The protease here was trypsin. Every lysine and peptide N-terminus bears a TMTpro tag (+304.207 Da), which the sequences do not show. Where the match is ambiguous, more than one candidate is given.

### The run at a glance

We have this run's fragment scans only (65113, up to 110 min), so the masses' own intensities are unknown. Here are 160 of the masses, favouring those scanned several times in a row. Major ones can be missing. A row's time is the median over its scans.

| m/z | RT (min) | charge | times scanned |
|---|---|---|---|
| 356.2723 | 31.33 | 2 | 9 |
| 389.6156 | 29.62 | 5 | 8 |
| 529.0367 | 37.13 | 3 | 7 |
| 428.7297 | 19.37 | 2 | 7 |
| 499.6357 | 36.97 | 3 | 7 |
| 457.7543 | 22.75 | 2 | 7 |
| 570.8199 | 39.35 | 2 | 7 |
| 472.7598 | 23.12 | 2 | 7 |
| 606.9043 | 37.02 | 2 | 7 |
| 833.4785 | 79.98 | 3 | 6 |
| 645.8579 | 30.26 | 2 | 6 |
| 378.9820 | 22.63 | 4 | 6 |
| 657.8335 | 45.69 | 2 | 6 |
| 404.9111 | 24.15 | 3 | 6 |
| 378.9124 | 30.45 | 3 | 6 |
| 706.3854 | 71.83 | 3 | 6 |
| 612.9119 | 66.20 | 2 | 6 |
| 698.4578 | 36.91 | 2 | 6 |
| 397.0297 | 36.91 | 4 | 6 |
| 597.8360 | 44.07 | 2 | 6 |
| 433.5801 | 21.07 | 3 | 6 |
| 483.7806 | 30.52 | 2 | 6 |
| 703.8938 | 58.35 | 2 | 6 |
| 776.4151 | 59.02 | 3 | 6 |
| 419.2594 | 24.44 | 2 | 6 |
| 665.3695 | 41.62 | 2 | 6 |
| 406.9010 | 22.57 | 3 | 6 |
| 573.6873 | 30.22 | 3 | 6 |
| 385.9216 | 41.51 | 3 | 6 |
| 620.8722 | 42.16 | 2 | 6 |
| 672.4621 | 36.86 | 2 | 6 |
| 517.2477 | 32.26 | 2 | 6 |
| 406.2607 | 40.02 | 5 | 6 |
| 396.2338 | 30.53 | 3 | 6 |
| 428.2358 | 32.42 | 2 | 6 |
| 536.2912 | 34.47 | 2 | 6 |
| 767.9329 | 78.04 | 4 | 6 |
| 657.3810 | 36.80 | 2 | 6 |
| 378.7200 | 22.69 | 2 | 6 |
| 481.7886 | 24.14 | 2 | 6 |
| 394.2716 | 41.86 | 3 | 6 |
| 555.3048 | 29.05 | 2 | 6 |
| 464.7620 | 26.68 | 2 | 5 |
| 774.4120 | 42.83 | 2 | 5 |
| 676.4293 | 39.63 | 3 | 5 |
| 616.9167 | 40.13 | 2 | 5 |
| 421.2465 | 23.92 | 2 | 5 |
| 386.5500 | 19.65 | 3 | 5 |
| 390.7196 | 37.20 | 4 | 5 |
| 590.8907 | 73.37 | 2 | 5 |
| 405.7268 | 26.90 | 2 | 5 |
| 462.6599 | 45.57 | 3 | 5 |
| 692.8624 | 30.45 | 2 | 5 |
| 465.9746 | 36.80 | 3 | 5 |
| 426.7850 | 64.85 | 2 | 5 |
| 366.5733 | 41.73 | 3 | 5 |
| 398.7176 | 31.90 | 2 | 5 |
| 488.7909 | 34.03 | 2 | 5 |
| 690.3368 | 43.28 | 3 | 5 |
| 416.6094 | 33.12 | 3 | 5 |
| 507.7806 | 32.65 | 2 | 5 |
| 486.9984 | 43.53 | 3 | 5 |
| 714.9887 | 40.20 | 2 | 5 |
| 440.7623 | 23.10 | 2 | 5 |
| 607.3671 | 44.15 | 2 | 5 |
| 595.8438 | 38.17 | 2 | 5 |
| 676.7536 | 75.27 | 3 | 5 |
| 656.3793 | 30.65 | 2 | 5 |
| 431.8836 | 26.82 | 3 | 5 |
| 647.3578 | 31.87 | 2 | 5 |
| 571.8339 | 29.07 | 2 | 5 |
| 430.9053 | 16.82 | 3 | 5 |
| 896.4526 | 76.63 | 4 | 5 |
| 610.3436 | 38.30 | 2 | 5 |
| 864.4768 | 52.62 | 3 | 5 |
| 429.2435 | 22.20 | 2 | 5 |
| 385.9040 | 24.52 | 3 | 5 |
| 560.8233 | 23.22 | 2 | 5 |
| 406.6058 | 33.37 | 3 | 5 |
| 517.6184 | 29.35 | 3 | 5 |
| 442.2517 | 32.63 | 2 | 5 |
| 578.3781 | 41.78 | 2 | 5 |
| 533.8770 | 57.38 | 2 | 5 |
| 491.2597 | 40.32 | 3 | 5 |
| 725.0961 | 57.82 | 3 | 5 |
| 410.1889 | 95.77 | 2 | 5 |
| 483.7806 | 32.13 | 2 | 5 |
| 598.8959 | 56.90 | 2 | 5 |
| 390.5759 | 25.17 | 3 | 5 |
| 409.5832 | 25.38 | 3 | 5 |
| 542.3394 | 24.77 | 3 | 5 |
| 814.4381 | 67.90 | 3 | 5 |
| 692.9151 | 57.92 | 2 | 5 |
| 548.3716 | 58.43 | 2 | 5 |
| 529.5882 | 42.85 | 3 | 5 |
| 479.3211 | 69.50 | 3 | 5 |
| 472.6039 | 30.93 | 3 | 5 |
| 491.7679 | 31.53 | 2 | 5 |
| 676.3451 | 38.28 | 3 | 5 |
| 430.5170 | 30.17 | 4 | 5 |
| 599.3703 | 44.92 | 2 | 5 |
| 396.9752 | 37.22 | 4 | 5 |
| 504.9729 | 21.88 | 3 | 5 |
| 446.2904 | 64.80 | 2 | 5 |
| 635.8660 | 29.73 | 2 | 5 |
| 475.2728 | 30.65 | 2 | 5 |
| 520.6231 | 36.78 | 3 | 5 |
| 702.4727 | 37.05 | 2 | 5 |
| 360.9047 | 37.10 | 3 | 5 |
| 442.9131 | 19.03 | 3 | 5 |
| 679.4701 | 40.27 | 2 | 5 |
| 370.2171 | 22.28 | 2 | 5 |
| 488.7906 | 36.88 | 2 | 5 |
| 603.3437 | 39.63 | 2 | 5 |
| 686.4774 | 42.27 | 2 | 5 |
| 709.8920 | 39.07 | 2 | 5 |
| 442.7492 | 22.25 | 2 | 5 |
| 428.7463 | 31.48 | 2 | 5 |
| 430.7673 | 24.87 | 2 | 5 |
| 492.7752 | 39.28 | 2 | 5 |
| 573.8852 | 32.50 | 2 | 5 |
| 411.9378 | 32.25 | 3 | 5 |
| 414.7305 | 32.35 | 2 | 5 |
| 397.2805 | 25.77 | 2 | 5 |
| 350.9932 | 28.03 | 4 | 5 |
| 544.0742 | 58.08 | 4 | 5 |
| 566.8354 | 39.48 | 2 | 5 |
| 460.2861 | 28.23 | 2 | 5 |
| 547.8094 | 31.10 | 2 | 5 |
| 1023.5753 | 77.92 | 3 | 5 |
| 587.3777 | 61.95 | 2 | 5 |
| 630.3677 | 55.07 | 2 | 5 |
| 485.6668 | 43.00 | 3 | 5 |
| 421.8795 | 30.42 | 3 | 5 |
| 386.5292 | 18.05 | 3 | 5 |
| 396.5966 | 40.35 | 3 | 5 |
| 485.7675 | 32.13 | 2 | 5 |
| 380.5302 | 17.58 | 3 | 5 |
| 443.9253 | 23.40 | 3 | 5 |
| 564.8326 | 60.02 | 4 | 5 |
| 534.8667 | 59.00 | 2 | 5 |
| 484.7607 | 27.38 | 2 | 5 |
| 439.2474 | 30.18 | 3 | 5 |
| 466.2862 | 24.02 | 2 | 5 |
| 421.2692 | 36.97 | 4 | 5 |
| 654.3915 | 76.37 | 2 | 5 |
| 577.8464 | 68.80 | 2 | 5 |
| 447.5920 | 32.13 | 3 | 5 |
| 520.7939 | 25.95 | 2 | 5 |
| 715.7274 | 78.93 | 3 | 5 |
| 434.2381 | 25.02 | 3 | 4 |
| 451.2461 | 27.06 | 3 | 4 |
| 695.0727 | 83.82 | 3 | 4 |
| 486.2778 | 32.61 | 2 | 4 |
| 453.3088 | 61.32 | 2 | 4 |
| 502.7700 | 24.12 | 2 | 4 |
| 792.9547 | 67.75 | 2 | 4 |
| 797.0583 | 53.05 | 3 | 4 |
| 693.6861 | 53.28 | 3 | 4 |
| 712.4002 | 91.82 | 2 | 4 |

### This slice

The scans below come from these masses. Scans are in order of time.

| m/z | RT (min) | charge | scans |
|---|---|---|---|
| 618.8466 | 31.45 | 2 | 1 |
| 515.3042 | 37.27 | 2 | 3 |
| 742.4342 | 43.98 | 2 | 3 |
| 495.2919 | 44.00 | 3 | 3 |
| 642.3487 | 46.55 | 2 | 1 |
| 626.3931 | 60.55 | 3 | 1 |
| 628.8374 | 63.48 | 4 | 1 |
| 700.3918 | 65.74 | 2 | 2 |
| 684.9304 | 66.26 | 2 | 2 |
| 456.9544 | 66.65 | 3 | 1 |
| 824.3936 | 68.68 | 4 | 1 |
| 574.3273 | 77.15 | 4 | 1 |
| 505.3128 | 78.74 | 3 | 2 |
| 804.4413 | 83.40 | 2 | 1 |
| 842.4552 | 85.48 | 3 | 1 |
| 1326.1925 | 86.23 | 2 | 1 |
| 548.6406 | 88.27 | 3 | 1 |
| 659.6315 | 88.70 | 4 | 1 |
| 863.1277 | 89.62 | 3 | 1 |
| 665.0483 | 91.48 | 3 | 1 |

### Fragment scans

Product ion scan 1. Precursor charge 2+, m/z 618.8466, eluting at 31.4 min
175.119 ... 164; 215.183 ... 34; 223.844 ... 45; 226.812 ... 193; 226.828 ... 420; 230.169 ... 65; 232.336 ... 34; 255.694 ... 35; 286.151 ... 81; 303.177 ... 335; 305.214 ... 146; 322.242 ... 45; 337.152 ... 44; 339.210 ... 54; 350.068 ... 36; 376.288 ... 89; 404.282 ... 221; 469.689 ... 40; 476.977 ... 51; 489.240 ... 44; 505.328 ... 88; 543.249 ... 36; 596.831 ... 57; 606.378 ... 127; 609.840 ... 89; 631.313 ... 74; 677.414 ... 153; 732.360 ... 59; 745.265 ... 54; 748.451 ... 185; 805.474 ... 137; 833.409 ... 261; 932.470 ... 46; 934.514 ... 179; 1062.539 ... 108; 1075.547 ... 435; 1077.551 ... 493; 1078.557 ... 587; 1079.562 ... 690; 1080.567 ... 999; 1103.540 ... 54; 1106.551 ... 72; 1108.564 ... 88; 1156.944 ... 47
Ions assigned: y1 = 175.119; y2 = 303.177; y4 = 489.240; y6 = 631.313; y7 = 732.360; y8 = 833.409; b1 = 404.282; b2 = 505.328; b3 = 606.378; b4 = 677.414; b5 = 748.451; b6 = 805.474; b7 = 934.514; y2-NH3 = 286.151; y5-NH3 = 543.249; a1 = 376.288; prec-H2O++ = 609.840; cleaved tag = 305.214
Match: VTTAAGEQR, confident, 99%

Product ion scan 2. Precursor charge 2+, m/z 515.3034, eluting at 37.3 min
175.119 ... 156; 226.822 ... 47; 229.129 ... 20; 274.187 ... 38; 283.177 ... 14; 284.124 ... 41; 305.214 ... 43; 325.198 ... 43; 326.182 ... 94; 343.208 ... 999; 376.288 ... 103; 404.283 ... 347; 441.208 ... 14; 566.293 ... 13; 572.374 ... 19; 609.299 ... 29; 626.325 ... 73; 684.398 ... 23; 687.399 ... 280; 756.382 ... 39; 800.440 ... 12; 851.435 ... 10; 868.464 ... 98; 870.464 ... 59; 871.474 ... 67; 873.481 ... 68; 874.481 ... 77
Ions assigned: y1 = 175.119; y3 = 343.208; y6 = 626.325; b1 = 404.283; b3 = 572.374; b4 = 687.399; y2-NH3 = 229.129; y3-H2O = 325.198; y3-NH3 = 326.182; y4-NH3 = 441.208; y6-NH3 = 609.299; a1 = 376.288; internal PAD = 284.124; cleaved tag = 305.214
Match: VPADPAR, fairly confident, 95%

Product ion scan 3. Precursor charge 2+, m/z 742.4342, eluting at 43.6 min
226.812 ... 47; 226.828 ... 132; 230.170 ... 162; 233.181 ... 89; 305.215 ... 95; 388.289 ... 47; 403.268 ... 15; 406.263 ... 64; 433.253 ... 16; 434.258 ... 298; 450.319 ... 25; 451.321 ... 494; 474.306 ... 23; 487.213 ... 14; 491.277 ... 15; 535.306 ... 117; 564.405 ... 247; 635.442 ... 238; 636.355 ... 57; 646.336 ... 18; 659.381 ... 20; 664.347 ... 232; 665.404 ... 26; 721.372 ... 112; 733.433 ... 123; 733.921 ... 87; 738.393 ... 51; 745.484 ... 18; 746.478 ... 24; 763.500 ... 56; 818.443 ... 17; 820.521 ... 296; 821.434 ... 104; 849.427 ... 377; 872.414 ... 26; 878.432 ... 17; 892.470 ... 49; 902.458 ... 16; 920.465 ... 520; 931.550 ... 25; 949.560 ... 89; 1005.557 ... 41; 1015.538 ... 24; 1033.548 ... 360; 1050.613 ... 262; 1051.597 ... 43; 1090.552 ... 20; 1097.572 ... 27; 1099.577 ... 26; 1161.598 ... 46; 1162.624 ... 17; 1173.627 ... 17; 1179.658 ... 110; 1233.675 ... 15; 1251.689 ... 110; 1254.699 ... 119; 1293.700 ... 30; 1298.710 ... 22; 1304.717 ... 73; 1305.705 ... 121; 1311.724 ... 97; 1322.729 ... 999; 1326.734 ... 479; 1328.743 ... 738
Ions assigned: y1 = 451.321; y2 = 564.405; y3 = 635.442; y4 = 763.500; y5 = 820.521; y6 = 949.560; y7 = 1050.613; b1 = 434.258; b2 = 535.306; b3 = 664.347; b4 = 721.372; b5 = 849.427; b6 = 920.465; b7 = 1033.548; y4-NH3 = 746.478; y6-H2O = 931.550; b3-H2O = 646.336; b6-H2O = 902.458; b7-H2O = 1015.538; a1 = 406.263; a3 = 636.355; a5 = 821.434; a6 = 892.470; a7 = 1005.557; prec-H2O++ = 733.433; prec-NH3++ = 733.921; cleaved tag = 305.215
Match: ETEGQALK, confident, 99%

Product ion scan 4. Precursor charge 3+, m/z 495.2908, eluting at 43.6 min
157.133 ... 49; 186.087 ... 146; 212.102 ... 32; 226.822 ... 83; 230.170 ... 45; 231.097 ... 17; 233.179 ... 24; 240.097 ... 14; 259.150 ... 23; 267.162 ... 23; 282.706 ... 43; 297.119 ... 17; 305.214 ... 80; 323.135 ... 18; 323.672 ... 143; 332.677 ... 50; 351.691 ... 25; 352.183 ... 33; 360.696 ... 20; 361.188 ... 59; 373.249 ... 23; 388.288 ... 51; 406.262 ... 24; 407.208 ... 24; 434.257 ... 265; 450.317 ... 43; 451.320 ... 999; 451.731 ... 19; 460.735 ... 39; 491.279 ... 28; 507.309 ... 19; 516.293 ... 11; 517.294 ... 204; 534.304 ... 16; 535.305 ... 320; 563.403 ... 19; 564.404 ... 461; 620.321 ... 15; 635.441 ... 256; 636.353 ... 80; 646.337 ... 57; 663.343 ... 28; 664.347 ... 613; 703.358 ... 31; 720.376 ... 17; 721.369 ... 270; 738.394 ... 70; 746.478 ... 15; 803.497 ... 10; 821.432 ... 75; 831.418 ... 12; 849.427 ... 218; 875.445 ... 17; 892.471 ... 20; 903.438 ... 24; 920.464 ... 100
Same neutral mass as scan 3, at another charge and at about the same time. Recurring here: that scan's b2, b3, b4, b5, b6, y1, y2 and y3.
Ions assigned: y1 = 451.320; y2 = 564.404; y2++ = 282.706; y3 = 635.441; b1 = 434.257; b2 = 535.305; b3 = 664.347; b4 = 721.369; b5 = 849.427; b6 = 920.464; y4-NH3 = 746.478; y5-NH3 = 803.497; b2-H2O = 517.294; b3-H2O = 646.337; b4-H2O = 703.358; b5-H2O = 831.418; b6-NH3 = 903.438; a1 = 406.262; a2 = 507.309; a3 = 636.353; a5 = 821.432; a6 = 892.471; internal GQ = 186.087; internal TE = 231.097; cleaved tag = 305.214
Match: ETEGQALK, confident, 99%

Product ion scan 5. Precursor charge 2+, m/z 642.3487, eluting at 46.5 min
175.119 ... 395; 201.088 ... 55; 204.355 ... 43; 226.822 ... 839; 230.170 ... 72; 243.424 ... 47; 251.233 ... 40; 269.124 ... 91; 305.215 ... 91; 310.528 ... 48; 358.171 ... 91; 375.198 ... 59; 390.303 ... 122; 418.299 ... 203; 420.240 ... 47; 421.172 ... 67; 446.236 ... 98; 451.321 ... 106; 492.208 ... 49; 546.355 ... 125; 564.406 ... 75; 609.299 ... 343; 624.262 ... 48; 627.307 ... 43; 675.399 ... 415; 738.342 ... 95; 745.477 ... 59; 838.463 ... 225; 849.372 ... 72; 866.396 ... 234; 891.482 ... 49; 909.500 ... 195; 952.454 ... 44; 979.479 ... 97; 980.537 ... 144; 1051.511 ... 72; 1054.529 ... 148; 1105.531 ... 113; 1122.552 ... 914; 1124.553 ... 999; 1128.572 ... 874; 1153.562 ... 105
Ions assigned: y1 = 175.119; y3 = 375.198; y4 = 446.236; y5 = 609.299; y6 = 738.342; y7 = 866.396; b1 = 418.299; b2 = 546.355; b3 = 675.399; b4 = 838.463; b5 = 909.500; b6 = 980.537; y3-NH3 = 358.171; y7-NH3 = 849.372; b5-H2O = 891.482; a1 = 390.303; internal QEY = 421.172; internal QEYA = 492.208; cleaved tag = 305.215
Match: IQEYAAER, confident, 99%

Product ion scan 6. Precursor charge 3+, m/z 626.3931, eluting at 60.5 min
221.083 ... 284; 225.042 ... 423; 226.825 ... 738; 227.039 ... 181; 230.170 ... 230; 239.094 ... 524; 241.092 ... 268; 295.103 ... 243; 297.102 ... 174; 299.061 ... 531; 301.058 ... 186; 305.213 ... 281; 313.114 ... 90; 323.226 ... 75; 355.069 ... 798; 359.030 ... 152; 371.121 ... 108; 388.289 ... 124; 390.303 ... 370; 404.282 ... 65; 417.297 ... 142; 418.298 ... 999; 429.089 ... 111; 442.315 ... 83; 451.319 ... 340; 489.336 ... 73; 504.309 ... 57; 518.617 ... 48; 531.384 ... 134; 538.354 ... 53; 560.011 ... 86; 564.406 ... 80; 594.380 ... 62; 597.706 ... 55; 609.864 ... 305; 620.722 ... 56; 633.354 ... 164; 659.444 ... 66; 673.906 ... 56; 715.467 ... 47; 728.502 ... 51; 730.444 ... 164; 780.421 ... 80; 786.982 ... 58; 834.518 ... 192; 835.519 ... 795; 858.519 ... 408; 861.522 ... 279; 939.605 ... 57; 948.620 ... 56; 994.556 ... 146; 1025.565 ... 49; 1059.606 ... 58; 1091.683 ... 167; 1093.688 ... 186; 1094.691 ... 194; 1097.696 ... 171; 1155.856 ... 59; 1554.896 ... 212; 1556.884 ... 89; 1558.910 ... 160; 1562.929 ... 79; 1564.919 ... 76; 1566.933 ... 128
Ions assigned: y1 = 451.319; y2++ = 442.315; y5++ = 609.864; y6++ = 673.906; y7++ = 730.444; b1 = 418.298; b2 = 531.384; b3 = 659.444; b6 = 994.556; b5-H2O = 861.522; a1 = 390.303; prec-NH3+++ = 620.722; cleaved tag = 305.213
Match: ILQGYDKK, leaning, 65%; or another sequence or form, doubtful, 35%

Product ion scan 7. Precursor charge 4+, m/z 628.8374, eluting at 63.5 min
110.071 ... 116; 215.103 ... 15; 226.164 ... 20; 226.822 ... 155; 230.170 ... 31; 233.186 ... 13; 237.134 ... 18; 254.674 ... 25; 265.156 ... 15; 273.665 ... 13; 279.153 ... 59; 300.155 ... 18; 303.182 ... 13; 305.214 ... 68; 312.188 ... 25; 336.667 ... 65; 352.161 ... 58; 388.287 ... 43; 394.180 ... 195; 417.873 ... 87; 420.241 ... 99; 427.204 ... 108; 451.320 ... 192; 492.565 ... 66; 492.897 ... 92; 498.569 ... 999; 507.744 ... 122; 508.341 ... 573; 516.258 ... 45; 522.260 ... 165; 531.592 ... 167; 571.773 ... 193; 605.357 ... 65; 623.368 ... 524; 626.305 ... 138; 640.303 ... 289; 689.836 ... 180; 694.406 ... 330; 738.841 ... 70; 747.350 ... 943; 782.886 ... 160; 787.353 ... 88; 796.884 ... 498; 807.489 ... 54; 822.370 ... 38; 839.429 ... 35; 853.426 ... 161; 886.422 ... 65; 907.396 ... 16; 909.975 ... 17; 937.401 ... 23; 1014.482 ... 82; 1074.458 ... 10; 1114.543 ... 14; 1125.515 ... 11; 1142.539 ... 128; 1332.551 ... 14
Ions assigned: y1 = 451.320; y1++ = 226.164; y2 = 508.341; y2++ = 254.674; y3 = 623.368; y3++ = 312.188; y4 = 694.406; y5 = 807.489; b1 = 420.241; b2++ = 279.153; b3++ = 336.667; b4 = 787.353; b4++ = 394.180; b5 = 886.422; b6 = 1014.482; b6++ = 507.744; b7 = 1142.539; b7++ = 571.773; b8++ = 640.303; b8+++ = 427.204; b9++ = 689.836; b10++ = 747.350; b10+++ = 498.569; b11++ = 796.884; b11+++ = 531.592; b12++ = 853.426; b13++ = 909.975; y3-H2O = 605.357; y3-H2O++ = 303.182; b7-NH3 = 1125.515; b10-NH3++ = 738.841; a7 = 1114.543; internal DV = 215.103; internal HV = 237.134; internal LAD = 300.155; internal HVD = 352.161; imm H = 110.071; cleaved tag = 305.214
Match: DHDDVQQHVDVLLADGK, confident, 99%

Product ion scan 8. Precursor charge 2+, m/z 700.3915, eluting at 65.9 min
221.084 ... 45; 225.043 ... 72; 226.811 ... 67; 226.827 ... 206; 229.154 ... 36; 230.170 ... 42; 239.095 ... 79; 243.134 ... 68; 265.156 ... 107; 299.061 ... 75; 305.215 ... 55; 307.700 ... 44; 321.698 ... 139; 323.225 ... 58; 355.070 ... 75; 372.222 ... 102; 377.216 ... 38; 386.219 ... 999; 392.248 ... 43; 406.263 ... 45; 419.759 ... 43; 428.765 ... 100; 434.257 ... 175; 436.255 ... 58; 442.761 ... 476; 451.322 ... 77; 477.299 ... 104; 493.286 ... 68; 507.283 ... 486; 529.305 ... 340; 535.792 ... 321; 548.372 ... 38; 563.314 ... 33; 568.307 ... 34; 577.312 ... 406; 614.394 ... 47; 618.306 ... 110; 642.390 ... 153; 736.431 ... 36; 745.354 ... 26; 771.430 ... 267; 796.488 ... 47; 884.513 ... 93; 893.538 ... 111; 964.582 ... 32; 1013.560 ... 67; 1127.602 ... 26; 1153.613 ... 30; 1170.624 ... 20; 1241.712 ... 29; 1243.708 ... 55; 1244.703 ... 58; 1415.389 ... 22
Ions assigned: y2 = 229.154; b1 = 392.248; b2 = 529.305; b3 = 642.390; b4 = 771.430; b5 = 884.513; b5++ = 442.761; b6 = 1013.560; b6++ = 507.283; b7++ = 535.792; b8-H2O = 1153.613; b8-H2O++ = 577.312; a3 = 614.394; internal IE = 243.134; cleaved tag = 305.215
Match: SHIELEGTLP, tentative, 50%; or SHIEIEGTLP, tentative, 50%
Leucine and isoleucine cannot be told apart here.

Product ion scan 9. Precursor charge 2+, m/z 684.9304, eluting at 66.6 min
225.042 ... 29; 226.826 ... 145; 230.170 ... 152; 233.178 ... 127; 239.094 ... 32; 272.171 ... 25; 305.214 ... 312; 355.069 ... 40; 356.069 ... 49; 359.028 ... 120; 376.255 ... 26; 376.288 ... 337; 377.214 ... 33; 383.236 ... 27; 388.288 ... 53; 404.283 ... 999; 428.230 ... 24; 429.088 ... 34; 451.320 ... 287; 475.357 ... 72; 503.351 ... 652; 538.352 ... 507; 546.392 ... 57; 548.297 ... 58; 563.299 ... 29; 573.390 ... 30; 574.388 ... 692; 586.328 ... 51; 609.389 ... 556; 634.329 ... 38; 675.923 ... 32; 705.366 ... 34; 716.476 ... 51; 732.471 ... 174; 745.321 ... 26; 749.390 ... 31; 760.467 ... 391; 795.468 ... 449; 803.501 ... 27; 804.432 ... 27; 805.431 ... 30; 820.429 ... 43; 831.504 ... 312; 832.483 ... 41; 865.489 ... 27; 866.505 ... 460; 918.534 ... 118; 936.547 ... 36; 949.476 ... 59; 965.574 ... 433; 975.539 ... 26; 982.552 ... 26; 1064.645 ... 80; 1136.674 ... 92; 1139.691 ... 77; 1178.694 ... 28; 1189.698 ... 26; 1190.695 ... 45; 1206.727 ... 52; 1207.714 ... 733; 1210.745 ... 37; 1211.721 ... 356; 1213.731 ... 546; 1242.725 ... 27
Ions assigned: y1 = 451.320; y2 = 538.352; y3 = 609.389; y4 = 795.468; y5 = 866.505; y6 = 965.574; b1 = 404.283; b2 = 503.351; b3 = 574.388; b4 = 760.467; b5 = 831.504; b6 = 918.534; a1 = 376.288; a2 = 475.357; a3 = 546.392; a4 = 732.471; prec-H2O++ = 675.923; internal VAWA = 428.230; cleaved tag = 305.214
Match: VVAWASK, confident, 99%
Probably co-isolated: QDWDASVEAYSQVPR, 3+, precursor 685.67. Ions: y2 = 272.171; b2 = 548.297; y5 = 586.328; y6 = 749.390; y7 = 820.429; y8 = 949.476

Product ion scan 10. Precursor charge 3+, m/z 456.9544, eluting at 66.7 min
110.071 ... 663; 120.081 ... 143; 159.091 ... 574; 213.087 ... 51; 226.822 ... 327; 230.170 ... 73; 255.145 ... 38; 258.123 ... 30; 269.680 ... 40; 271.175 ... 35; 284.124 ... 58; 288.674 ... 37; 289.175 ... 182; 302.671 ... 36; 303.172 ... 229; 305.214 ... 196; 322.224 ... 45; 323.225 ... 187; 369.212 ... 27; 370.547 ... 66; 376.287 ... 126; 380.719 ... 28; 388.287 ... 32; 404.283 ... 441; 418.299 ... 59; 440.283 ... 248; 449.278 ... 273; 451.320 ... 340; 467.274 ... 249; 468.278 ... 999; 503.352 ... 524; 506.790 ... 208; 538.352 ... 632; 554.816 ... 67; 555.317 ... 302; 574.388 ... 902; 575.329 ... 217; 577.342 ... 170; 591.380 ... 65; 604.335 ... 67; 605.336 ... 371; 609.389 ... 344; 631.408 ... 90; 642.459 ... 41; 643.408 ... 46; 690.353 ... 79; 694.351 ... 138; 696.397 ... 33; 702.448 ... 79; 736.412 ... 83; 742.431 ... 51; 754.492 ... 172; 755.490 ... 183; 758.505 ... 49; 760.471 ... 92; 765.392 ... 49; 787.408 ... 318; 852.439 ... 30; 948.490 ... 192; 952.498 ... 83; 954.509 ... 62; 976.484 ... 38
The same neutral mass as scan 9, at another charge and at about the same time. Shared peaks include that scan's b1, b2, b3, b4, y1, y2 and y3.
Ions assigned: y1 = 451.320; y2 = 538.352; y2++ = 269.680; y3 = 609.389; b1 = 404.283; b2 = 503.352; b3 = 574.388; b4 = 760.471; y3-H2O = 591.380; a1 = 376.287; imm W = 159.091; cleaved tag = 305.214
Match: VVAWASK, confident, 98%

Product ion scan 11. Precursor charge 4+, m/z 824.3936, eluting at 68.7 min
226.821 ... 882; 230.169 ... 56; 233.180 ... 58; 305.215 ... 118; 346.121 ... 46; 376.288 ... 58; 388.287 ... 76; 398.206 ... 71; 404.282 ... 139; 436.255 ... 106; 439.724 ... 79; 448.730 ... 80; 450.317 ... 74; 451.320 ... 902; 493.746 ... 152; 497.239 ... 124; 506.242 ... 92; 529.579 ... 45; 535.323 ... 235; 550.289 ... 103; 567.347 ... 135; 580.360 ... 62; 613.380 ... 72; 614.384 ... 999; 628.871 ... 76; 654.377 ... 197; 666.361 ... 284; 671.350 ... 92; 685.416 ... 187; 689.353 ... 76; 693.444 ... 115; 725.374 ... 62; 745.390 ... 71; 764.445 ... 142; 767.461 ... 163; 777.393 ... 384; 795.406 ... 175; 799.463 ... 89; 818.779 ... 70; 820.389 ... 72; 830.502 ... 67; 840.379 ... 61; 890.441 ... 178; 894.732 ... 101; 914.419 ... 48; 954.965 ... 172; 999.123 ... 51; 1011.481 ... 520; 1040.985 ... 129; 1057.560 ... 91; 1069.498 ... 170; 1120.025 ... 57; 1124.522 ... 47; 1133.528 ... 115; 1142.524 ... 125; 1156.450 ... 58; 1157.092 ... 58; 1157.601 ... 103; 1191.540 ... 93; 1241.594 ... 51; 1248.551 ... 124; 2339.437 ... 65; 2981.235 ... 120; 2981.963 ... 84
Ions assigned: y1 = 451.320; y2 = 614.384; y3 = 685.416; y4 = 799.463; b1 = 436.255; b2 = 535.323; b3 = 666.361; b4 = 795.406; b6 = 1011.481; b7 = 1142.524; b8 = 1241.594; b11++ = 777.393; b13++ = 890.441; b14++ = 954.965; b16++ = 1040.985; b17++ = 1069.498; b18++ = 1133.528; b20++ = 1248.551; y19-NH3++ = 1191.540; cleaved tag = 305.215
Match: MVMETDMVVGRPEEGDGQDDNAYK, confident, 99%

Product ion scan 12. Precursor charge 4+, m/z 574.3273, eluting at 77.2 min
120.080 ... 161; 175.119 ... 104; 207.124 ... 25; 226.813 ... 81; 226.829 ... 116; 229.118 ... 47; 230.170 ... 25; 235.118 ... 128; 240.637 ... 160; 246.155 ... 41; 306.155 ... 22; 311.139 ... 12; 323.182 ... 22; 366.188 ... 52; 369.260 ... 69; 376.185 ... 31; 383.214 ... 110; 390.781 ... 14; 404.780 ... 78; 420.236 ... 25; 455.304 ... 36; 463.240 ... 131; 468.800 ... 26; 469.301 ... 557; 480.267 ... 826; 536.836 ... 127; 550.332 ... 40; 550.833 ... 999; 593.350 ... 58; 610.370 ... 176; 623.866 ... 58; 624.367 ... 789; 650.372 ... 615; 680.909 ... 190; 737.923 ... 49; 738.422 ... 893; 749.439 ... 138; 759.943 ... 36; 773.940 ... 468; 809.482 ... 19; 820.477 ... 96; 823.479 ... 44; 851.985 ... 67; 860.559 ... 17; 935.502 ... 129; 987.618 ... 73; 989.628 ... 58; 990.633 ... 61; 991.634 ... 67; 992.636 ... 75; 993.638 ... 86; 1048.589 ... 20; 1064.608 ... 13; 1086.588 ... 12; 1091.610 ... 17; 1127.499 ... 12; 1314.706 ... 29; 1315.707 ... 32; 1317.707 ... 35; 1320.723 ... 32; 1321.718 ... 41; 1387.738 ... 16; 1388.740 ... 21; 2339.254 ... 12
Ions assigned: none
Match: unknown

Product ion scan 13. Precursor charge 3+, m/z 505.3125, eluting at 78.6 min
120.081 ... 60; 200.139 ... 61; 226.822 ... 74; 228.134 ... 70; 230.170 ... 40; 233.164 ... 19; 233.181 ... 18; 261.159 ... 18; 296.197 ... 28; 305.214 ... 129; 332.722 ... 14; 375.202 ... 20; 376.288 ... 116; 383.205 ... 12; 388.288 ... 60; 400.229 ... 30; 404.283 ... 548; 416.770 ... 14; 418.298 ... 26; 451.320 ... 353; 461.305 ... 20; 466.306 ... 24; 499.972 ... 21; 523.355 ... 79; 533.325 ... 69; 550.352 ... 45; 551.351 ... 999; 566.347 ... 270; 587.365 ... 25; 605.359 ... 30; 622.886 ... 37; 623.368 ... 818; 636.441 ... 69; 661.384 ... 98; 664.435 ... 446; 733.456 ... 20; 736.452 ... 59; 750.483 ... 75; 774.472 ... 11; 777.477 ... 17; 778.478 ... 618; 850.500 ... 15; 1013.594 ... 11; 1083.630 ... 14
Ions assigned: y1 = 451.320; y2 = 566.347; y3 = 623.368; y4 = 736.452; y5 = 850.500; b1 = 404.283; b2 = 551.351; b3 = 664.435; b4 = 778.478; y3-H2O = 605.359; a1 = 376.288; a2 = 523.355; a3 = 636.441; a4 = 750.483; internal LN-CO = 200.139; internal LN = 228.134; internal FL-CO = 233.164; internal FL = 261.159; internal FLN = 375.202; imm F = 120.081; cleaved tag = 305.214
Match: VFLNIGDK, confident, 99%

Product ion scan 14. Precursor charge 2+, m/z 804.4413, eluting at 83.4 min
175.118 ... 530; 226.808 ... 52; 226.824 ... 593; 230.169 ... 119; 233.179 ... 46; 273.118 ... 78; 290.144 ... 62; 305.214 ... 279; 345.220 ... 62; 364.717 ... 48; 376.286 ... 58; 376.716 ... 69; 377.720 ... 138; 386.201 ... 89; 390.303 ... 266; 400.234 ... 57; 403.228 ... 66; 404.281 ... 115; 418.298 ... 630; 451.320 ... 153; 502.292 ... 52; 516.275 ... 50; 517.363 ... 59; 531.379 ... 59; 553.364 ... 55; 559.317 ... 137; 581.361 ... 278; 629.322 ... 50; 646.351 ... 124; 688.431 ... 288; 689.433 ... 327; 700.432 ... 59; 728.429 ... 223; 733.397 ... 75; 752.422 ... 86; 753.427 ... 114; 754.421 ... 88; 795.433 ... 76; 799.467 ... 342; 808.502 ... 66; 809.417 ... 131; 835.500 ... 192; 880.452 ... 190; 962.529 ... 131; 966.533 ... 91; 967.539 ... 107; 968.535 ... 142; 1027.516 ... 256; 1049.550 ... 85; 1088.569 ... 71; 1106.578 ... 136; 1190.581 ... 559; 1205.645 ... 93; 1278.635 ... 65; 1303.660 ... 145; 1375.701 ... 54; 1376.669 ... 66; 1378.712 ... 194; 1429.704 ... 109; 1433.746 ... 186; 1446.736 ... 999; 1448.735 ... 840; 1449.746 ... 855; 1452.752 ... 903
Ions assigned: y1 = 175.118; y2 = 290.144; y3 = 403.228; y4 = 502.292; y5 = 559.317; y6 = 646.351; y7 = 809.417; y8 = 880.452; y9 = 1027.516; y10 = 1190.581; b1 = 418.298; b2 = 581.361; b3 = 728.429; b4 = 799.467; b5 = 962.529; b6 = 1049.550; b7 = 1106.578; b8 = 1205.645; b10 = 1433.746; y2-NH3 = 273.118; y3-NH3 = 386.201; y6-NH3 = 629.322; b7-H2O = 1088.569; a1 = 390.303; a2 = 553.364; a3 = 700.432; prec-H2O++ = 795.433; cleaved tag = 305.214
Match: LYFAYSGVLDR, confident, 99%

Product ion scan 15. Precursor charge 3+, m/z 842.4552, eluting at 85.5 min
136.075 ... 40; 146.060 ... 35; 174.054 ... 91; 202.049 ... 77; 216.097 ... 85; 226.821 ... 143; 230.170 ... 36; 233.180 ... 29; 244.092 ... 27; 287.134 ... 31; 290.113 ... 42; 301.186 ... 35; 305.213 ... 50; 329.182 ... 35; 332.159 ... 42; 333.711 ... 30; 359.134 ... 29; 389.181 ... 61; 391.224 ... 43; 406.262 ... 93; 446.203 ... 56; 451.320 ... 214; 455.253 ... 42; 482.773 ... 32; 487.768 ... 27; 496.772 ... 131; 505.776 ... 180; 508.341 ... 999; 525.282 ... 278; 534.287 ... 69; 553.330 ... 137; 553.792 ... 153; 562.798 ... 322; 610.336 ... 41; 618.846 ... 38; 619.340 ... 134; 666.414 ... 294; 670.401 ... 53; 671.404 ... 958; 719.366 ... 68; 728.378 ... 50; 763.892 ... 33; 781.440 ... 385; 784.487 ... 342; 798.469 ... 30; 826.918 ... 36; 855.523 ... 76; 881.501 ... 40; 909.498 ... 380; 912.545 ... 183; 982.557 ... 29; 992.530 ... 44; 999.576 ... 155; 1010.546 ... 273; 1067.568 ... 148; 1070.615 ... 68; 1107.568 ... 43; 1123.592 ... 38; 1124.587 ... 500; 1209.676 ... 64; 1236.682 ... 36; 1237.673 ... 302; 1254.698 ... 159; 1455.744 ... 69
Ions assigned: y1 = 451.320; y2 = 508.341; y3 = 671.404; y4 = 784.487; y5 = 855.523; y6 = 912.545; y7 = 999.576; y8 = 1070.615; b1 = 406.262; b2 = 553.330; b3 = 666.414; b4 = 781.440; b5 = 909.498; b6 = 1010.546; b7 = 1067.568; b8 = 1124.587; b9 = 1237.673; b10 = 1455.744; y7-NH3 = 982.557; b6-H2O = 992.530; b8-NH3 = 1107.568; a5 = 881.501; a9 = 1209.676; internal TGG = 216.097; internal DQ = 244.092; internal QTG = 287.134; internal W[Dioxidation]A = 290.113; internal TGGL = 329.182; internal LW[Dioxidation] = 332.159; internal GLW[Dioxidation] = 389.181; internal GGLW[Dioxidation] = 446.203; imm Y = 136.075; cleaved tag = 305.213
Match: TFLDQTGGLW[Dioxidation]ASGALYGK, fairly confident, 90%

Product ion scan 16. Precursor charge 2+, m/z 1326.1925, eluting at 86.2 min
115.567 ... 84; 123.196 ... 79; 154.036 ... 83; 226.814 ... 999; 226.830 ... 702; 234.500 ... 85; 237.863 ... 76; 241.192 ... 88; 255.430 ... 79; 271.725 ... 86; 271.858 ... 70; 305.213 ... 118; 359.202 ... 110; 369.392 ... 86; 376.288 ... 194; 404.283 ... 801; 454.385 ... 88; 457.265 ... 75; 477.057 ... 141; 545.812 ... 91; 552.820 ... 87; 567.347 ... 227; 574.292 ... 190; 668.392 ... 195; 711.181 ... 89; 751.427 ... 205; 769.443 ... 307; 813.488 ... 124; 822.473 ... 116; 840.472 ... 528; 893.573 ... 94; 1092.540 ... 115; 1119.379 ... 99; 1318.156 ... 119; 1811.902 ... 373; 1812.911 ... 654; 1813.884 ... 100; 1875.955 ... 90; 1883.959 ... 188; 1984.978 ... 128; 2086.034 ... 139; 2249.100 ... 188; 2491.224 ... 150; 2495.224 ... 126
Ions assigned: y3 = 359.202; y6 = 574.292; y11 = 1092.540; y17 = 1811.902; b1 = 404.283; b2 = 567.347; b3 = 668.392; b4 = 769.443; b5 = 840.472; b4-H2O = 751.427; b5-H2O = 822.473; a1 = 376.288; cleaved tag = 305.213; y17 13C = 1812.911
Match: VYTTAPALQFYSGNFLGGTPSR, fairly confident, 90%

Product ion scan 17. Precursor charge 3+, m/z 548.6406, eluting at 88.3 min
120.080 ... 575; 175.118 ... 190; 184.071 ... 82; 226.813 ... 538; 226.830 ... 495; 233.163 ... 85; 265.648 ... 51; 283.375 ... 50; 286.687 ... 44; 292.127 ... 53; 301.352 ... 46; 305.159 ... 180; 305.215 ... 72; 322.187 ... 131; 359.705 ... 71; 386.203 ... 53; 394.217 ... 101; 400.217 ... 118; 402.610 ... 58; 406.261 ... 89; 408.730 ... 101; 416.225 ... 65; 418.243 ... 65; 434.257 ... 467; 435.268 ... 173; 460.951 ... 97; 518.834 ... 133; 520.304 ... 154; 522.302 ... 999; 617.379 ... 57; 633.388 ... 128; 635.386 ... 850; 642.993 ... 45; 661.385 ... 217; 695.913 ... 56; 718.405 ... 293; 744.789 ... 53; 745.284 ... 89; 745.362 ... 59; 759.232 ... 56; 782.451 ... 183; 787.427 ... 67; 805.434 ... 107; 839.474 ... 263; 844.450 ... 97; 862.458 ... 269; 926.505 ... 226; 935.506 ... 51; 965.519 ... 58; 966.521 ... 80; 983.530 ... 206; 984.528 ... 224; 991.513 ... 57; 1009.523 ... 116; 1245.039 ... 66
Ions assigned: y1 = 175.118; y2 = 322.187; y3 = 435.268; y4 = 522.302; y5 = 635.386; y6 = 782.451; y7 = 839.474; y8 = 926.505; y9 = 983.530; b1 = 434.257; b3 = 661.385; b4 = 718.405; b5 = 805.434; b6 = 862.458; b7 = 1009.523; y2-NH3 = 305.159; y3-NH3 = 418.243; y5-H2O = 617.379; y9-H2O = 965.519; b5-H2O = 787.427; b6-H2O = 844.450; b7-H2O = 991.513; a1 = 406.261; a2 = 520.304; a3 = 633.388; internal SGF = 292.127; imm F = 120.080; cleaved tag = 305.215; y9 13C = 984.528
Match: ENLGSGFISLFR, confident, 99%

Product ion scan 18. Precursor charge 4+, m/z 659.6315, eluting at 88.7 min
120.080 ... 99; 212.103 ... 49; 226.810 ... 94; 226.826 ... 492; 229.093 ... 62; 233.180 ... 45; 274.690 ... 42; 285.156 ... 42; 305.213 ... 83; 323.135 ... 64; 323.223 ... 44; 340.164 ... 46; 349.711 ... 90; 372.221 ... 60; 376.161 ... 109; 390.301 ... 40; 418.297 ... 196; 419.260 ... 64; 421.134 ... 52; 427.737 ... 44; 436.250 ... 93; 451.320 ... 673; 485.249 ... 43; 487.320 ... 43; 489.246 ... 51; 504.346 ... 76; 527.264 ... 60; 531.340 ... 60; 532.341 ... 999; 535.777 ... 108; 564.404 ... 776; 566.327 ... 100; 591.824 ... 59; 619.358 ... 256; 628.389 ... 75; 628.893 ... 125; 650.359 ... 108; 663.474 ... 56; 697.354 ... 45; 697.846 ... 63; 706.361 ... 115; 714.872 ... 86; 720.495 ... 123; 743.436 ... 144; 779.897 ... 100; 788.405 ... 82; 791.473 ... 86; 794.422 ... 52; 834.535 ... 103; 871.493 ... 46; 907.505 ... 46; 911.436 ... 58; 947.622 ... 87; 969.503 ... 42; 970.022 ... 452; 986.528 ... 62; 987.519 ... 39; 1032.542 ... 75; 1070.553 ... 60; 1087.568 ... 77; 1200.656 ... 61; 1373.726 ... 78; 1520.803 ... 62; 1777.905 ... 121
Ions assigned: y1 = 451.320; y2 = 564.404; y3 = 663.474; y4 = 720.495; y5 = 834.535; y6 = 947.622; b1 = 418.297; b2 = 532.341; b4 = 743.436; b5 = 871.493; b6 = 986.528; b7 = 1087.568; b8 = 1200.656; b6-NH3 = 969.503; b7-NH3 = 1070.553; a1 = 390.301; a2 = 504.346; internal NP = 212.103; internal NN = 229.093; internal LNG = 285.156; internal PNQ = 340.164; internal NNF = 376.161; internal INNF = 489.246; imm F = 120.080; cleaved tag = 305.213
Match: LNPNQDTINNFLLNGVIK, confident, 99%

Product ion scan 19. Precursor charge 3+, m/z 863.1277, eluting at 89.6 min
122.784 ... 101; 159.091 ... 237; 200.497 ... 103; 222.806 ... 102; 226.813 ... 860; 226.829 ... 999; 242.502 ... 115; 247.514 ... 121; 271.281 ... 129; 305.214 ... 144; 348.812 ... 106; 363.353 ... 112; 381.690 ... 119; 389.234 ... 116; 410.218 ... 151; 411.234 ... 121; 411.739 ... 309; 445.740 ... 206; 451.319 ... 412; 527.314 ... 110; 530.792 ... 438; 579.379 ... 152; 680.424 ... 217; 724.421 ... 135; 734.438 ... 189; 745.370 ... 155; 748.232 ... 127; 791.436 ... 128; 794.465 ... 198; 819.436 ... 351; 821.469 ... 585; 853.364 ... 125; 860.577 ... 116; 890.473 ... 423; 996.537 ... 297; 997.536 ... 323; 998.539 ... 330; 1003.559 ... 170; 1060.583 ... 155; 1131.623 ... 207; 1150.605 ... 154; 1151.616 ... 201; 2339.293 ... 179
Ions assigned: y1 = 451.319; y2 = 579.379; y3 = 680.424; y4 = 794.465; b4 = 819.436; b5 = 890.473; b6 = 1003.559; b7 = 1060.583; b8 = 1131.623; a4 = 791.436; cleaved tag = 305.214
Match: FFGYALGAVEGETFNTQK, confident, 99%
Probably co-isolated: NTTLFDPGWWQLPGSEK, 3+, precursor 862.13. Ions: y4 = 724.421; b4 = 734.438; y5 = 821.469; b6 = 996.537; b8 = 1150.605

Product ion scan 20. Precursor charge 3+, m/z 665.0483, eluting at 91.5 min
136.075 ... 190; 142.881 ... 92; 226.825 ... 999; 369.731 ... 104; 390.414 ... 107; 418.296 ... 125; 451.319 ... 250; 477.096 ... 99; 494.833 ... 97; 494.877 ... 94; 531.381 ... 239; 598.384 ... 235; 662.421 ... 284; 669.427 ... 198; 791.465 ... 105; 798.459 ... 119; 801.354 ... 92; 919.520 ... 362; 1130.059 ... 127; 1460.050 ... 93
Ions assigned: y1 = 451.319; y2 = 598.384; y3 = 669.427; y4 = 798.459; b1 = 418.296; b2 = 531.381; b3 = 662.421; b4 = 791.465; b5 = 919.520; imm Y = 136.075
Match: LIMEQYLEAFK, confident, 99%

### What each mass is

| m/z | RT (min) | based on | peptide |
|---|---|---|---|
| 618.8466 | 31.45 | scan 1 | VTTAAGEQR |
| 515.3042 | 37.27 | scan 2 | VPADPAR |
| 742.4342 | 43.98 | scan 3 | ETEGQALK |
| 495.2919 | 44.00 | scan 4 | ETEGQALK |
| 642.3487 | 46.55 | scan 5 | IQEYAAER |
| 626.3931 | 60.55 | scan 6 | ILQGYDKK (uncertain) |
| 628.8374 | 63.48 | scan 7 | DHDDVQQHVDVLLADGK |
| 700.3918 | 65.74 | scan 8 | SHIELEGTLP (I or L uncertain) |
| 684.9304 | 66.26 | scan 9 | VVAWASK |
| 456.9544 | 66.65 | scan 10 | VVAWASK |
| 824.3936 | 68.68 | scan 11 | MVMETDMVVGRPEEGDGQDDNAYK |
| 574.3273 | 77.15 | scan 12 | unassigned |
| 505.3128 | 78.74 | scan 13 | VFLNIGDK |
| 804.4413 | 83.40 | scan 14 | LYFAYSGVLDR |
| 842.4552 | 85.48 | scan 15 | TFLDQTGGLW[Dioxidation]ASGALYGK |
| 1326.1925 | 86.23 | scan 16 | VYTTAPALQFYSGNFLGGTPSR |
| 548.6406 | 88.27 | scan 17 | ENLGSGFISLFR |
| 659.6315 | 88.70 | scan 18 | LNPNQDTINNFLLNGVIK |
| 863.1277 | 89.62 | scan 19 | FFGYALGAVEGETFNTQK |
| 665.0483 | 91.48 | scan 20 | LIMEQYLEAFK |